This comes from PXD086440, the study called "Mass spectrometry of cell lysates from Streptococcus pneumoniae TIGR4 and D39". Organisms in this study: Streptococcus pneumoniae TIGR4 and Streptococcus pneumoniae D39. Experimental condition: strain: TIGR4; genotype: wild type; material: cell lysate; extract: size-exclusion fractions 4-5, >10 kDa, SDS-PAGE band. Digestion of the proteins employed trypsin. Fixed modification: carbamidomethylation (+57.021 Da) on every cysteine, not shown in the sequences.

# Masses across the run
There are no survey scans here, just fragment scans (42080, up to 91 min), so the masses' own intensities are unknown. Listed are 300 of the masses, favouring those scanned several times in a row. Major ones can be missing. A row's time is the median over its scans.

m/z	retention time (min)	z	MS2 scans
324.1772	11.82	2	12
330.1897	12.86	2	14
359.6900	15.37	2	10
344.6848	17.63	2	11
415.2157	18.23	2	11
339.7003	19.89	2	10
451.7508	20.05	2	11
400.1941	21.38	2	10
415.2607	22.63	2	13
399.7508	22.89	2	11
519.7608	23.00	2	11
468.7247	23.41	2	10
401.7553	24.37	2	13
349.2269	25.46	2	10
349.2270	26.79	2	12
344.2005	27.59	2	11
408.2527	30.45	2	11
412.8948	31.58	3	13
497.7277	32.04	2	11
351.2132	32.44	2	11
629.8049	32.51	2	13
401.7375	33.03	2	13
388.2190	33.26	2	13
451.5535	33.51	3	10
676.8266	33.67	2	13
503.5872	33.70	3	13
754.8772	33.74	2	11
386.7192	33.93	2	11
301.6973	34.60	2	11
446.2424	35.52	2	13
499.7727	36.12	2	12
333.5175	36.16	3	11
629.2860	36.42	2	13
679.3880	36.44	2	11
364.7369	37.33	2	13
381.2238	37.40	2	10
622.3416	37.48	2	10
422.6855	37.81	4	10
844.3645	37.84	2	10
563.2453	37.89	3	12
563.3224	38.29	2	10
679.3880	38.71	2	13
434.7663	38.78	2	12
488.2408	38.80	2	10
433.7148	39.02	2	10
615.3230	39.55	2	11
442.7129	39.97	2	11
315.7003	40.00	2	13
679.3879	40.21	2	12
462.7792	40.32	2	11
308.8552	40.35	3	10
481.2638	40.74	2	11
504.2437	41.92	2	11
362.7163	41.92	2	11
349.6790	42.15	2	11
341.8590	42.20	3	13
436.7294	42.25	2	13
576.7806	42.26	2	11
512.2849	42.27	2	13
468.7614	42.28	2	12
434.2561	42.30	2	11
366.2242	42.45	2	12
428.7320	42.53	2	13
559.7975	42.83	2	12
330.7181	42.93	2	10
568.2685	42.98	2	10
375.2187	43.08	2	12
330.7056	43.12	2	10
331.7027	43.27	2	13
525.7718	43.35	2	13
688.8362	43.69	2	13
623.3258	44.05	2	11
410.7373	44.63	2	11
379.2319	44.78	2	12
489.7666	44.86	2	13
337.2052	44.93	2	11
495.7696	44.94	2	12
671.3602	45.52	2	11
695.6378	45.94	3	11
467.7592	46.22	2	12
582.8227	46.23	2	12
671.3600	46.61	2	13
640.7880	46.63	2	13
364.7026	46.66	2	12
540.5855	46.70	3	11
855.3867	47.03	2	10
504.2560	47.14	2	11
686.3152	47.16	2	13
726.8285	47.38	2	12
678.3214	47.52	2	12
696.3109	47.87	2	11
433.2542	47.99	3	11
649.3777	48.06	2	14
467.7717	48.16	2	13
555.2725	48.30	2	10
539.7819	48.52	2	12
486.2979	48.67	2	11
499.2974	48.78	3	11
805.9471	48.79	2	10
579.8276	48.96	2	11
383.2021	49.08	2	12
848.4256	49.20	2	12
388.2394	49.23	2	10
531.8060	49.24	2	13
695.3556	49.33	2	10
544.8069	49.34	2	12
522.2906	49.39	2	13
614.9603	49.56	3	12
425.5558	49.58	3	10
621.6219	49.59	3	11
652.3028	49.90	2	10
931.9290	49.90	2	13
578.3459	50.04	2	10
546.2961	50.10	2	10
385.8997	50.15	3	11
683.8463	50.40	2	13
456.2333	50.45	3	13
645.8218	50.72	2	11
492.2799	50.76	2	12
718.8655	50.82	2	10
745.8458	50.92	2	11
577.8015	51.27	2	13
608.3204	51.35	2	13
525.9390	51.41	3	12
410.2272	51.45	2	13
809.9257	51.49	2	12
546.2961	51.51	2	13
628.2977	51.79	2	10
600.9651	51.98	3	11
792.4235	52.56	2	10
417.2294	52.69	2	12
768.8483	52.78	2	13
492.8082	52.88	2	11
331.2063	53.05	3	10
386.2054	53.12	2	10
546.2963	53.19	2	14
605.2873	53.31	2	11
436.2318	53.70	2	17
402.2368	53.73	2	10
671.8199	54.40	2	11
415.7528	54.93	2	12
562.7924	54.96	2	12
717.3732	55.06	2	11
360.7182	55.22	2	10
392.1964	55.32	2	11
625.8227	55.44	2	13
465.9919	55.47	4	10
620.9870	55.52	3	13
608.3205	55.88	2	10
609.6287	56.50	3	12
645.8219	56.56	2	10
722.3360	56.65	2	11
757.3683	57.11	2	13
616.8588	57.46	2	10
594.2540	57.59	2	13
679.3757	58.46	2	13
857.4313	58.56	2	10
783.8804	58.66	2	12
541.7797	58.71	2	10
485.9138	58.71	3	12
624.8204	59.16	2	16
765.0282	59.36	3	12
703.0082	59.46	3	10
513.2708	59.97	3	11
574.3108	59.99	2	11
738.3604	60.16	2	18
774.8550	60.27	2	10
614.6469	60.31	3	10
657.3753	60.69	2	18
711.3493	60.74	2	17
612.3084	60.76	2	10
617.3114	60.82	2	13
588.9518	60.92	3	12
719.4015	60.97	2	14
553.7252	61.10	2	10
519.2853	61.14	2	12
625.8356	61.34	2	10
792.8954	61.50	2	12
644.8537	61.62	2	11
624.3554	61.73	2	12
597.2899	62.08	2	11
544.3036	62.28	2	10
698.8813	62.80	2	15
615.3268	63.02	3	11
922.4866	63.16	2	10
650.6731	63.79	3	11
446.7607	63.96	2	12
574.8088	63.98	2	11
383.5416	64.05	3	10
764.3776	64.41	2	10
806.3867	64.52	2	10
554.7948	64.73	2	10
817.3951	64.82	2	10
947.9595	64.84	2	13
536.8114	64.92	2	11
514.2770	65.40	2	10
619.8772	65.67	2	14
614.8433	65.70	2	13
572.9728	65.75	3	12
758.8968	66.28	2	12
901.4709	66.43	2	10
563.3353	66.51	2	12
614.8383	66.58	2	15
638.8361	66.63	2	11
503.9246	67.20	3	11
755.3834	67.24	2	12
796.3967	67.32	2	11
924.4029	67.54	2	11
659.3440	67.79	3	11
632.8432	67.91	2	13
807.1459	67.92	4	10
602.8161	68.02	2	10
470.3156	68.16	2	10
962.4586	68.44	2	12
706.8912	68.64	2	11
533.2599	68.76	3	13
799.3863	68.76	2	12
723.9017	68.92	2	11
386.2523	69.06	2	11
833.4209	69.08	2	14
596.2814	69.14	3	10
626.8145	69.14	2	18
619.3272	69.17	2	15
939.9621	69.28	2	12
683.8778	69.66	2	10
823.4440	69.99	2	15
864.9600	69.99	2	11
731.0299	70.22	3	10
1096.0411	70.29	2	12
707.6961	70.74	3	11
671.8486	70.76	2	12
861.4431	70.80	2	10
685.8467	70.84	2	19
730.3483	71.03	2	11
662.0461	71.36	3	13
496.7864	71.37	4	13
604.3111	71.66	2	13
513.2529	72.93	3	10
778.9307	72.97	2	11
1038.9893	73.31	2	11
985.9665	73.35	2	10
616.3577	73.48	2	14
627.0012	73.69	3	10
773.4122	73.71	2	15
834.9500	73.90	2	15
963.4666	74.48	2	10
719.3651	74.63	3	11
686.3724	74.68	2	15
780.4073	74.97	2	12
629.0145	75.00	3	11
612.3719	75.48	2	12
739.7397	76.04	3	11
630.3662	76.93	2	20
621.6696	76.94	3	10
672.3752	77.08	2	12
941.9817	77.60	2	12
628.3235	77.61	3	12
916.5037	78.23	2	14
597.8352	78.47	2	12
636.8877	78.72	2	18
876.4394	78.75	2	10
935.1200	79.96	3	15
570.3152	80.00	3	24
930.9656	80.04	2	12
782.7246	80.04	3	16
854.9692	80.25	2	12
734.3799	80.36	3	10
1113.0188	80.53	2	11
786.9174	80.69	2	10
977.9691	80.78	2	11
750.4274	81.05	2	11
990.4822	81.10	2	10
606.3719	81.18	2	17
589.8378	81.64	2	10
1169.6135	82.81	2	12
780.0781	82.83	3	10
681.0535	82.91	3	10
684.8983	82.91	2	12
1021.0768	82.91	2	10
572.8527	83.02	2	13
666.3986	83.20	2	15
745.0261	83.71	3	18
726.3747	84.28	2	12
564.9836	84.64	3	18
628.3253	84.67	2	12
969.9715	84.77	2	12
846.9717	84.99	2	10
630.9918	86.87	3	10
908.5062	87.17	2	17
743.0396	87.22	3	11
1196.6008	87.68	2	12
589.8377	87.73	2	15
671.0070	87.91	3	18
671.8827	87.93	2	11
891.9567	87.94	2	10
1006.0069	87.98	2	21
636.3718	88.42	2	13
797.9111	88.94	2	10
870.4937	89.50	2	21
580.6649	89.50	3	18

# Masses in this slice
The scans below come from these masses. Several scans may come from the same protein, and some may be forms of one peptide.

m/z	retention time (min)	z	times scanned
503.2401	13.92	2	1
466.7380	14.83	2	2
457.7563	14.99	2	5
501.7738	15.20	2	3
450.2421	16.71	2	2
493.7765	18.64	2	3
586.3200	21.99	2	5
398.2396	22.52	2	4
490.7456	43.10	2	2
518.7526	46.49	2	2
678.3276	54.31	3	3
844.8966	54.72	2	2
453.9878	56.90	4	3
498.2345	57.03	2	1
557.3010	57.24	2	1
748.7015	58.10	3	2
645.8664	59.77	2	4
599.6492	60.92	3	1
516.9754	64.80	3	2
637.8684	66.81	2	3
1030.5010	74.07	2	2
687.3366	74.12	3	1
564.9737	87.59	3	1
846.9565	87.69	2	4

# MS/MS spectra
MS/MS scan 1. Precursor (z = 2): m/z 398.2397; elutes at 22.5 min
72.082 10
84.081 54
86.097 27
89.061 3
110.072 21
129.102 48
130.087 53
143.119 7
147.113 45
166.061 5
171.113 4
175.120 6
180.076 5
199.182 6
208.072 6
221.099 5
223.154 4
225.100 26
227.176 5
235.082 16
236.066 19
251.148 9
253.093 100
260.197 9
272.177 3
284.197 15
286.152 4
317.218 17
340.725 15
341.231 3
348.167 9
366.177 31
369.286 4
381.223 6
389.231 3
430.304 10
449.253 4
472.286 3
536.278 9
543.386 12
Fragment annotation: {"imm K-NH3": 84.081, "imm L/I": 86.097, "imm H": 110.072, "y1-H2O": 129.102, "y1-NH3": 130.087, "int(LG-CO)": 143.119, "y1": 147.113, "int(LG)": 171.113, "int(LL-CO)": 199.182, "int(HL-CO)": 223.154, "a2": 225.100, "int(LL)": 227.176, "b2-H2O": 235.082, "int(HL)": 251.148, "b2": 253.093, "y2": 260.197, "int(LLG)": 284.197, "y3": 317.218, "y6++": 340.725, "b3-H2O": 348.167, "b3": 366.177, "precursor-H2O++": 389.231, "y4": 430.304, "b5": 536.278, "y5": 543.386}
Rank 1: DHLLGLK - 0.95

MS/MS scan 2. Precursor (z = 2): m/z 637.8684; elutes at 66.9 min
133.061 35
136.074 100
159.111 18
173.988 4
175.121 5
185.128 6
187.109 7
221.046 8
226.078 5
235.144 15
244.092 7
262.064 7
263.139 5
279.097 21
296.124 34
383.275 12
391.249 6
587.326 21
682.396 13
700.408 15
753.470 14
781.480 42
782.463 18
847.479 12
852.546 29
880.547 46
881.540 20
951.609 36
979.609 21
Fragment annotation: {"y1": 133.061, "imm Y": 136.074, "int(VY-CO)": 235.144, "int(VY)": 263.139, "y2-NH3": 279.097, "y2": 296.124, "b3": 383.275, "b7++": 391.249, "b6": 682.396, "b7": 781.480, "a8": 852.546, "b8": 880.547, "b9": 979.609}
Rank 1: ILRPAMVVVYN - 0.99

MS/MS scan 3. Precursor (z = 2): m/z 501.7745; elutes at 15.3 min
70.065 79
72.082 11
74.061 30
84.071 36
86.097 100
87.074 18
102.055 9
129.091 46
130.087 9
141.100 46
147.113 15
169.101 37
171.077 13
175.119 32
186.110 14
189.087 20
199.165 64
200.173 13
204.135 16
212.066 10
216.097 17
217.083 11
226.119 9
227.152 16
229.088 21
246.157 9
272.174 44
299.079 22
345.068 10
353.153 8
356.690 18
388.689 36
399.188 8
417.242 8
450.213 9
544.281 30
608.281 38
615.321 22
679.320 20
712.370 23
Fragment annotation: {"imm P": 70.065, "imm T": 74.061, "imm L/I": 86.097, "y1": 175.119, "int(GTG)": 216.097, "int(PAG)": 226.119, "y2": 246.157, "y8-CH4SO++": 356.690, "y8++": 388.689, "y4": 450.213, "y6-CH4SO": 544.281, "y6": 608.281, "y7-CH4SO": 615.321, "y7": 679.320, "y8-CH4SO": 712.370}
Rank 1: IIPAGTGM[Oxidation]AR - 0.99

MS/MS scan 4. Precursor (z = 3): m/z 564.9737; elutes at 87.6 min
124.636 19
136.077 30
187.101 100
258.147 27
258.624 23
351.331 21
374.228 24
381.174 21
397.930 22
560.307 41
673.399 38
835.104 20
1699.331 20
Fragment annotation: {"imm Y": 136.077, "y2-NH3": 258.147, "y5": 560.307, "y6": 673.399}
Rank 1: DVLSVETYLLGEVQK - 0.60; else other - 0.40

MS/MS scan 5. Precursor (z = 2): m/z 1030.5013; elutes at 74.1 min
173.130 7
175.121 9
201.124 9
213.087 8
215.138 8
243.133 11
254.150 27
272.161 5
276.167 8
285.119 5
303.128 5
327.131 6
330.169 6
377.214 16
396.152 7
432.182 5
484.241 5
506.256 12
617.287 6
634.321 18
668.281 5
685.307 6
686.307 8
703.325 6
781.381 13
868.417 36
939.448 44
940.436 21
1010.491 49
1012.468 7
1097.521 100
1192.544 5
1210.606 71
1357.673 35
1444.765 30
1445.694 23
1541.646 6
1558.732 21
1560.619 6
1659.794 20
Fragment annotation: {"int(SL-CO)": 173.130, "y1": 175.121, "int(SL)": 201.124, "int(LE-CO)": 215.138, "int(LE)": 243.133, "b3-H2O": 254.150, "b3": 272.161, "y2": 276.167, "int(TNS-H2O)": 285.119, "int(TNS)": 303.128, "int(SLE)": 330.169, "y3": 377.214, "b5-H2O": 484.241, "y4": 506.256, "y5-NH3": 617.287, "y5": 634.321, "b7-H2O": 685.307, "b7": 703.325, "y6": 781.381, "y7": 868.417, "y8": 939.448, "y9": 1010.491, "y10": 1097.521, "y11": 1210.606, "y12": 1357.673, "y14": 1558.732, "y15": 1659.794}
Rank 1: ASLETNSFLSAASFQETTR - 0.99

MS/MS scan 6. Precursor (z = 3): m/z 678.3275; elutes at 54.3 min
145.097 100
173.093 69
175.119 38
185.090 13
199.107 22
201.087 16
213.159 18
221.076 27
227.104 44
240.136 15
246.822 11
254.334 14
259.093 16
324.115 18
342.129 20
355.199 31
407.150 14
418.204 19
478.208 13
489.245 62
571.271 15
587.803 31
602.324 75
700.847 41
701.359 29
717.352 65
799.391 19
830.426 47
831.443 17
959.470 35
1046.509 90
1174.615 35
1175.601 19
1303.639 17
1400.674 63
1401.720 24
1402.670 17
Fragment annotation: {"a2": 145.097, "b2": 173.093, "y1": 175.119, "int(TP)": 199.107, "int(AE)": 201.087, "int(PE)": 227.104, "int(EE)": 259.093, "int(PEK)": 355.199, "y3": 418.204, "y4": 489.245, "int(PEKSE)": 571.271, "y10++": 587.803, "y5": 602.324, "y12++": 700.847, "y6": 717.352, "b15-H2O++": 799.391, "y7": 830.426, "y8": 959.470, "y9": 1046.509, "y10": 1174.615, "y11": 1303.639, "y12": 1400.674}
Rank 1: TAEETTPEKSELDLANER - 0.99

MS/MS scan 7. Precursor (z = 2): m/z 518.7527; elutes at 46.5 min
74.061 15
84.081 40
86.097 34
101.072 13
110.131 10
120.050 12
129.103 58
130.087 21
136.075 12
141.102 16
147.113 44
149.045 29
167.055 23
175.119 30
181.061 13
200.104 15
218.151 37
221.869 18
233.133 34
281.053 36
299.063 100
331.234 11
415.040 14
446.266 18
Fragment annotation: {"imm T": 74.061, "imm K-NH3": 84.081, "imm L/I": 86.097, "a1": 120.050, "y1-H2O": 129.103, "y1-NH3": 130.087, "y1": 147.113, "y2": 218.151, "y3": 331.234, "y4": 446.266}
Rank 1: M[Oxidation]NDTIDIAK - 0.85; else other - 0.15

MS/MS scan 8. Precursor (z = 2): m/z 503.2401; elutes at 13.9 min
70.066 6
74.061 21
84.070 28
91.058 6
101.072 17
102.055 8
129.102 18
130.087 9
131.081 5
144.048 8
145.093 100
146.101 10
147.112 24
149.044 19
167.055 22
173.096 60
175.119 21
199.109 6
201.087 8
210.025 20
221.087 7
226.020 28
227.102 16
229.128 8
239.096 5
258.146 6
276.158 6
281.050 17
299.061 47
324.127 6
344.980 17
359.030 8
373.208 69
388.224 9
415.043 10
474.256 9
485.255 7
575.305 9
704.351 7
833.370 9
Fragment annotation: {"imm P": 70.066, "a1": 74.061, "imm E": 102.055, "y1-H2O": 129.102, "y1-NH3": 130.087, "y1": 147.112, "y2-H2O": 258.146, "y2": 276.158, "y3": 373.208, "y4": 474.256, "y5": 575.305, "y6": 704.351}
Rank 1: TAEETTPEK - 0.99

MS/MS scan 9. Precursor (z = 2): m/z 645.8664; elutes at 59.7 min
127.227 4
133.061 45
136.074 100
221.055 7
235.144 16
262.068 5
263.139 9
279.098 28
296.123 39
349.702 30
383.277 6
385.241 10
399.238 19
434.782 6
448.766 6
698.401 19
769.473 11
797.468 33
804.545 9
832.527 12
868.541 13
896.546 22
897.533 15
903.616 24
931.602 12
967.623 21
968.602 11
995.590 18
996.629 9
Against scan 2, this peptide measures about 16.00 Da heavier. Shared peaks include scan 2's b3, y1 and y2. Moved by the same mass, divided by the ion's charge: that scan's b6 to 698.401, b7 to 797.468, b7++ to 399.238, b8 to 896.546, b9 to 995.590.
Fragment annotation: {"y1": 133.061, "imm Y": 136.074, "int(VY-CO)": 235.144, "int(VY)": 263.139, "y2-NH3": 279.098, "y2": 296.123, "b6++": 349.702, "b3": 383.277, "b7++": 399.238, "b8++": 448.766, "b6": 698.401, "a7": 769.473, "b7": 797.468, "a8": 868.541, "b8": 896.546, "b9-CH4SO": 931.602, "b9": 995.590}
Rank 1: ILRPAM[Oxidation]VVVYN - 0.99

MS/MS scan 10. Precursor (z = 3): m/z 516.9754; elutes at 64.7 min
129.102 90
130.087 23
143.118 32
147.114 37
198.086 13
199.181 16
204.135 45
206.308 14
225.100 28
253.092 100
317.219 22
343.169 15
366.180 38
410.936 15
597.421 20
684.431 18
Compared with scan 1, this peptide measures about 753.44 Da heavier. The peaks in common include that scan's b2, b3 and y1.
Fragment annotation: {"y1-H2O": 129.102, "y1-NH3": 130.087, "y1": 147.114, "y2": 204.135, "a2": 225.100, "b2": 253.092, "y3": 317.219, "b3": 366.180}
Rank 1: DHLLGLKENVIIGK - 0.90

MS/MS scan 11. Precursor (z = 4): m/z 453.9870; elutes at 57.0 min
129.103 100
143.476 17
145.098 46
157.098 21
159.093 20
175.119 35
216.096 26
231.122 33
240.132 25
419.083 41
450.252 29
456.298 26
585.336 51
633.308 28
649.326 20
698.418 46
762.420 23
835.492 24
Fragment annotation: {"y1": 175.119, "b2": 216.096, "y5-CH4SO": 585.336, "y5": 649.326, "y6-CH4SO": 698.418, "y6": 762.420}
Rank 1: SQGVEIGDKHIEVM[Oxidation]VR - 0.90

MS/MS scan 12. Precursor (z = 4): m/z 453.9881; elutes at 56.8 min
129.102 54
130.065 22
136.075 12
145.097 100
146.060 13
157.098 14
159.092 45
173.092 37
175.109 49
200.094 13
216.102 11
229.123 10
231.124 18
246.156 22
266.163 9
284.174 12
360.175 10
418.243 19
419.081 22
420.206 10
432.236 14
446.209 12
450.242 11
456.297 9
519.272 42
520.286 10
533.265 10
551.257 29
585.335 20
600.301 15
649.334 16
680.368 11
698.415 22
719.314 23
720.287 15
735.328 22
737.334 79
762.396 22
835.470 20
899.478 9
Fragment annotation: {"y7-CH4SO++": 418.243, "y7++": 450.242, "y4-CH4SO": 456.297, "y5-CH4SO": 585.335, "y5": 649.334, "y13-NH3++": 762.396, "y7": 899.478}
Rank 1: SQGVEIGDKHIEVM[Oxidation]VR - 0.90

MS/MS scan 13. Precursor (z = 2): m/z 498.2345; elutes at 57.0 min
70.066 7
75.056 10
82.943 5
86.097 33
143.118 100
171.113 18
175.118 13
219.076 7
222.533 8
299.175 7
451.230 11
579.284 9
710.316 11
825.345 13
Fragment annotation: {"imm L/I": 86.097, "a2": 143.118, "b2": 171.113, "y1": 175.118, "y3": 451.230, "y4": 579.284, "y5": 710.316, "y6": 825.345}
Rank 1: GIDMQFER - 0.99

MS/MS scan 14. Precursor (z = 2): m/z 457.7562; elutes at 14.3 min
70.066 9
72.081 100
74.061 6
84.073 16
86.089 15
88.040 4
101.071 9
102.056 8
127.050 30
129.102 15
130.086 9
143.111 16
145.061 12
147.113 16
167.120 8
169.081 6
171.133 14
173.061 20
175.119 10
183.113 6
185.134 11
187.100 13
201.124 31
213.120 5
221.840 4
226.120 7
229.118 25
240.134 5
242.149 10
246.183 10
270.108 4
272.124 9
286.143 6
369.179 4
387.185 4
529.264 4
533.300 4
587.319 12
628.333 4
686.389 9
Fragment annotation: {"imm V": 72.081, "imm Q": 101.071, "imm E": 102.056, "y1": 175.119, "a2": 201.124, "b2": 229.118, "y6": 587.319, "y7": 686.389}
Rank 1: VEVGGQVAR - 0.90

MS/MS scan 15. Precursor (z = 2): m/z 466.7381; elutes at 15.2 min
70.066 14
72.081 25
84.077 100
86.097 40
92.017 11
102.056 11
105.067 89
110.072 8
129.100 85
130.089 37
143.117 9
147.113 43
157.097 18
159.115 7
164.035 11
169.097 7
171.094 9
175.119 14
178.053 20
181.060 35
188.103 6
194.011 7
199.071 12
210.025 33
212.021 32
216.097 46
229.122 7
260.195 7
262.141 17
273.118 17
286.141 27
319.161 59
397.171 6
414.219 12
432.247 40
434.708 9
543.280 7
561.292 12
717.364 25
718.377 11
Fragment annotation: {"imm V": 72.081, "imm L/I": 86.097, "imm E": 102.056, "y1": 147.113, "a2": 188.103, "b2-NH3": 199.071, "b2": 216.097, "y2": 262.141, "b3": 273.118, "int(GVE)": 286.141, "y3": 319.161, "y8-H2O++": 414.219, "y4": 432.247, "y5-H2O": 543.280, "y5": 561.292, "y7": 717.364}
Rank 1: SQGVEIGDK - 0.99

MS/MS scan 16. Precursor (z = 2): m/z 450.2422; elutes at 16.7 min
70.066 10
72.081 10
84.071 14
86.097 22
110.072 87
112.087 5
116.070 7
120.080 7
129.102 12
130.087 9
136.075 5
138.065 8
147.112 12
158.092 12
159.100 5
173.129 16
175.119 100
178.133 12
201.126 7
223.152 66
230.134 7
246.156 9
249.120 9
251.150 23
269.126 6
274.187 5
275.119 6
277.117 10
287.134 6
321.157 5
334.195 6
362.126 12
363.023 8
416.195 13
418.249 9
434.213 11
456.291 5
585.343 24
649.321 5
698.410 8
Fragment annotation: {"imm V": 72.081, "imm L/I": 86.097, "imm H": 110.072, "imm R-NH3": 112.087, "y1-NH3": 158.092, "y1": 175.119, "a2": 223.152, "b2": 251.150, "y2": 274.187, "y4-CH4SO": 456.291}
Rank 1: HIEVM[Oxidation]VR - 0.95

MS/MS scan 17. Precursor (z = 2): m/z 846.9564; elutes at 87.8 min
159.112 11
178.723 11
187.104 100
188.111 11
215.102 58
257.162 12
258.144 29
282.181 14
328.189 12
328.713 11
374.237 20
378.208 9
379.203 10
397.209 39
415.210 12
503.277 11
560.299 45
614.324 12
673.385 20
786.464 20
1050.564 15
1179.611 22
Fragment annotation: {"a2": 187.104, "b2": 215.102, "y2-NH3": 258.144, "b3": 328.189, "y3": 374.237, "b4-H2O": 397.209, "b4": 415.210, "y4": 503.277, "y5": 560.299, "y6": 673.385, "y7": 786.464, "y9": 1050.564, "y10": 1179.611}
Rank 1: DVLSVETYLLGEVQK - 0.99

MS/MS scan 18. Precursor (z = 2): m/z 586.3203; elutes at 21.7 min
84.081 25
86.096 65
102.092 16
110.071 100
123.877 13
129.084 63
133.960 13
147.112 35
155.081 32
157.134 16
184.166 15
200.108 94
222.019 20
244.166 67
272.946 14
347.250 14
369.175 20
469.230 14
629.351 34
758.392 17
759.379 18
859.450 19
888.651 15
Fragment annotation: {"imm K-NH3": 84.081, "imm L/I": 86.096, "y1": 147.112, "y2": 244.166, "y6": 629.351, "y7": 758.392, "y8": 859.450}
Rank 1: GAALTEGSIQPK - 0.90

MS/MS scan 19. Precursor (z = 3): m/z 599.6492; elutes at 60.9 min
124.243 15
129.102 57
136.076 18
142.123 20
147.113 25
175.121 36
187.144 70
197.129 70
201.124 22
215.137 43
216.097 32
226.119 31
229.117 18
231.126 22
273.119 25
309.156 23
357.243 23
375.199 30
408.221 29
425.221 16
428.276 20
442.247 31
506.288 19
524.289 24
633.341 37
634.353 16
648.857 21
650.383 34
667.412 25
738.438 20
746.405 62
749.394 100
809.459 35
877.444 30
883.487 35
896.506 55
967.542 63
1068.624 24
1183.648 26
Against scan 11, this peptide measures about 15.99 Da lighter. The peaks in common include that scan's b2 and y1. Moved by the same mass: that scan's y5 to 633.341.
Fragment annotation: {"y1": 175.121, "b2": 216.097, "b3": 273.119, "y7++": 442.247, "y8++": 506.288, "y5": 633.341, "y11++": 648.857, "y7": 883.487, "y10": 1183.648}
Rank 1: SQGVEIGDKHIEVMVR - 0.99

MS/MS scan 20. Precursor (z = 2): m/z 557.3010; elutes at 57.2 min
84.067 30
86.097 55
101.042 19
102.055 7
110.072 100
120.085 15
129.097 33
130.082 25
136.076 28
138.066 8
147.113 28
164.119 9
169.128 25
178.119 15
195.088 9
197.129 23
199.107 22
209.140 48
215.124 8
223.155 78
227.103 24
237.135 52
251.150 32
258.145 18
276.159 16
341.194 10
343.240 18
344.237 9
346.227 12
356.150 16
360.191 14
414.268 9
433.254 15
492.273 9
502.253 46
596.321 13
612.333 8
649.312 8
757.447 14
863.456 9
Fragment annotation: {"imm L/I": 86.097, "imm E": 102.055, "imm H": 110.072, "y1": 147.113, "int(PE-CO)": 199.107, "a2": 223.155, "int(PE)": 227.103, "b2": 251.150, "y2-H2O": 258.145, "y2": 276.159, "b3-H2O": 346.227, "y4": 502.253, "y5": 649.312, "y7": 863.456}
Rank 1: HILTFPEEK - 0.99

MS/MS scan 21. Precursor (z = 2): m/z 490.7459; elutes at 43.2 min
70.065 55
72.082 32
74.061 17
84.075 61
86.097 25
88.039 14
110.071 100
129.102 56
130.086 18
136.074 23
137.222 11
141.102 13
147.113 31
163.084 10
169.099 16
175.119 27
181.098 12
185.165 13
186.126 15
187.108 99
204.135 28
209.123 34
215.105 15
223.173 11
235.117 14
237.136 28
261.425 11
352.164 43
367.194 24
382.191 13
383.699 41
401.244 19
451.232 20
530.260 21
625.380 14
Fragment annotation: {"imm V": 72.082, "a1": 88.039, "imm H": 110.071, "y1-H2O": 129.102, "y1-NH3": 130.086, "imm Y": 136.074, "y1": 147.113, "y2-H2O": 186.126, "a2": 187.108, "y2": 204.135, "b2": 215.105, "int(VH)": 237.136, "b3": 352.164, "y6++": 383.699, "b4": 451.232, "y4": 530.260}
Rank 1: DVHVYYGK - 0.99

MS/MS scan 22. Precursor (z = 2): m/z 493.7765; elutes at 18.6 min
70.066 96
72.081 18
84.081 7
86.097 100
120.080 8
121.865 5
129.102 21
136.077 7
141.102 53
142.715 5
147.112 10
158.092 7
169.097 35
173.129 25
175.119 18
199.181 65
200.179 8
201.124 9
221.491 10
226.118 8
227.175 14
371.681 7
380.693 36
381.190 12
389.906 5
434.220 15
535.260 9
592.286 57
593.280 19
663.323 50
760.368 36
Compared with scan 3, this peptide measures about 16.00 Da lighter. Recurring here: scan 3's y1. Shifted by that mass, divided by the ion's charge: that scan's y4 to 434.220, y6 to 592.286, y7 to 663.323, y8++ to 380.693.
Fragment annotation: {"imm P": 70.066, "imm L/I": 86.097, "int(PA-CO)": 141.102, "y1-NH3": 158.092, "int(PA)": 169.097, "y1": 175.119, "a2": 199.181, "int(PAG)": 226.118, "b2": 227.175, "y8-H2O++": 371.681, "y8++": 380.693, "y4": 434.220, "y5": 535.260, "y6": 592.286, "y7": 663.323, "y8": 760.368}
Rank 1: IIPAGTGMAR - 0.99

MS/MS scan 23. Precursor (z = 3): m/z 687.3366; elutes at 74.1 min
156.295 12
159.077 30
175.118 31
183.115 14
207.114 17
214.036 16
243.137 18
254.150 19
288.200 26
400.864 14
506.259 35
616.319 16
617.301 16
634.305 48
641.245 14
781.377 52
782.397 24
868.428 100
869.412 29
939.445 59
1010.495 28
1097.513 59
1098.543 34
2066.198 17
The same neutral mass as scan 5, in a different charge state and at about the same time. Recurring here: that scan's y1, y4, y5, y6, y7, y8, y9 and y10.
Fragment annotation: {"b2": 159.077, "y1": 175.118, "b3-H2O": 254.150, "y4": 506.259, "y5-NH3": 617.301, "y5": 634.305, "y6": 781.377, "y7": 868.428, "y8": 939.445, "y9": 1010.495, "y10": 1097.513}
Rank 1: ASLETNSFLSAASFQETTR - 0.99

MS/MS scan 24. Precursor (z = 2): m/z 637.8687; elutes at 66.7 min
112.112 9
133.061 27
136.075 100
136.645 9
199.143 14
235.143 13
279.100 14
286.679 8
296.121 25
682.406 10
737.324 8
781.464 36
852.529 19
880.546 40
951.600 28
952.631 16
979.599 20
Same precursor as scan 2 and at about the same time. Recurring here: that scan's b6, b7, b8, b9, y1 and y2.
Fragment annotation: {"y1": 133.061, "imm Y": 136.075, "int(VV)": 199.143, "y2-NH3": 279.100, "y2": 296.121, "b6": 682.406, "b7": 781.464, "b8": 880.546, "b9": 979.599}
Rank 1: ILRPAMVVVYN - 0.99

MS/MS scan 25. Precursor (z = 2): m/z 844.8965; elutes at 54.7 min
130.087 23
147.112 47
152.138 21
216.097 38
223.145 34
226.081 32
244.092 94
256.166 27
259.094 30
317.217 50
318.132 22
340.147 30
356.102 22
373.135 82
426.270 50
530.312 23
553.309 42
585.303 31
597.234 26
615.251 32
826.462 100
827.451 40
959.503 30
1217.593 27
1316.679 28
Fragment annotation: {"y1-NH3": 130.087, "y1": 147.112, "a2": 216.097, "b2-H2O": 226.081, "b2": 244.092, "int(EE)": 259.094, "b3-NH3": 356.102, "b3": 373.135, "y8": 959.503, "y10": 1217.593, "y11": 1316.679}
Rank 1: NEEVEEVQEEEVVK - 0.90

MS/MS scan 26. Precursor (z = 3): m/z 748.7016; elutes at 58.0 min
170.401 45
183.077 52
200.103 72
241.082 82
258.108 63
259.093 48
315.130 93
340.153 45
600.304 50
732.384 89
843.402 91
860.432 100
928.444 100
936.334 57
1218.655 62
Fragment annotation: {"b2-NH3": 183.077, "b2": 200.103, "int(EE-H2O)": 241.082, "int(QE)": 258.108, "int(EE)": 259.093, "b3": 315.130, "y10-H2O++": 600.304, "y6": 732.384, "y7-NH3": 843.402, "y7": 860.432, "b8": 928.444}
Rank 1: AQDIKNEEVEEVQEEEVVK - 0.90

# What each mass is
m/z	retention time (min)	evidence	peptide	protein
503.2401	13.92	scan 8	TAEETTPEK	grpE
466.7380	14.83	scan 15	SQGVEIGDK	rpoC
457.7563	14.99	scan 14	VEVGGQVAR	rpoC
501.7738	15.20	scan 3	IIPAGTGM[Oxidation]AR	rpoC
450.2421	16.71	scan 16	HIEVM[Oxidation]VR	rpoC
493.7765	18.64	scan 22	IIPAGTGMAR	rpoC
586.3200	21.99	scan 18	GAALTEGSIQPK	rpoC
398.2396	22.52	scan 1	DHLLGLK	rpoC
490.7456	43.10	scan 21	DVHVYYGK	pstB2
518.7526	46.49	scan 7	M[Oxidation]NDTIDIAK	pstB2
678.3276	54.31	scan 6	TAEETTPEKSELDLANER	grpE
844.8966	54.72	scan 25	NEEVEEVQEEEVVK	grpE
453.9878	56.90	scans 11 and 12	SQGVEIGDKHIEVM[Oxidation]VR	rpoC
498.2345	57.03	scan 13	GIDMQFER	pstB2
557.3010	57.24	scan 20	HILTFPEEK	pstB2
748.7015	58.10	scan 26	AQDIKNEEVEEVQEEEVVK	grpE
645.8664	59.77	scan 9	ILRPAM[Oxidation]VVVYN	grpE
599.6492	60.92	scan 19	SQGVEIGDKHIEVMVR	rpoC
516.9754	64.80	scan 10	DHLLGLKENVIIGK	rpoC
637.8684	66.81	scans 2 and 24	ILRPAMVVVYN	grpE
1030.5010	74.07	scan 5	ASLETNSFLSAASFQETTR	rpoC
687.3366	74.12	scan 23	ASLETNSFLSAASFQETTR	rpoC
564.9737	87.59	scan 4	DVLSVETYLLGEVQK (uncertain)	rpoC, if the peptide is right
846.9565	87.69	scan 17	DVLSVETYLLGEVQK	rpoC

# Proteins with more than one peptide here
- Scans 1, 3, 5, 10, 11, 12, 14, 15, 16, 17, 18, 19, 22 and 23: 10 peptides of DNA-directed RNA polymerase subunit beta' (rpoC, Q04IK7). These scans cover residues 1014-1034, 1041-1055, 1059-1074, 1128-1146 and 1158-1181 of its 1225 residues. Scan 4 may belong here too.
- Scans 2, 6, 8, 9, 24, 25 and 26: 5 peptides of Protein GrpE (grpE, Q97S73). These scans cover residues 2-38 and 164-174 of its 174 residues.
- Scans 7, 13, 20 and 21: 4 peptides of Phosphate import ATP-binding protein PstB 2 (pstB2, Q97Q34). These scans cover residues 10-18, 25-32, 38-45 and 69-77 of its 267 residues.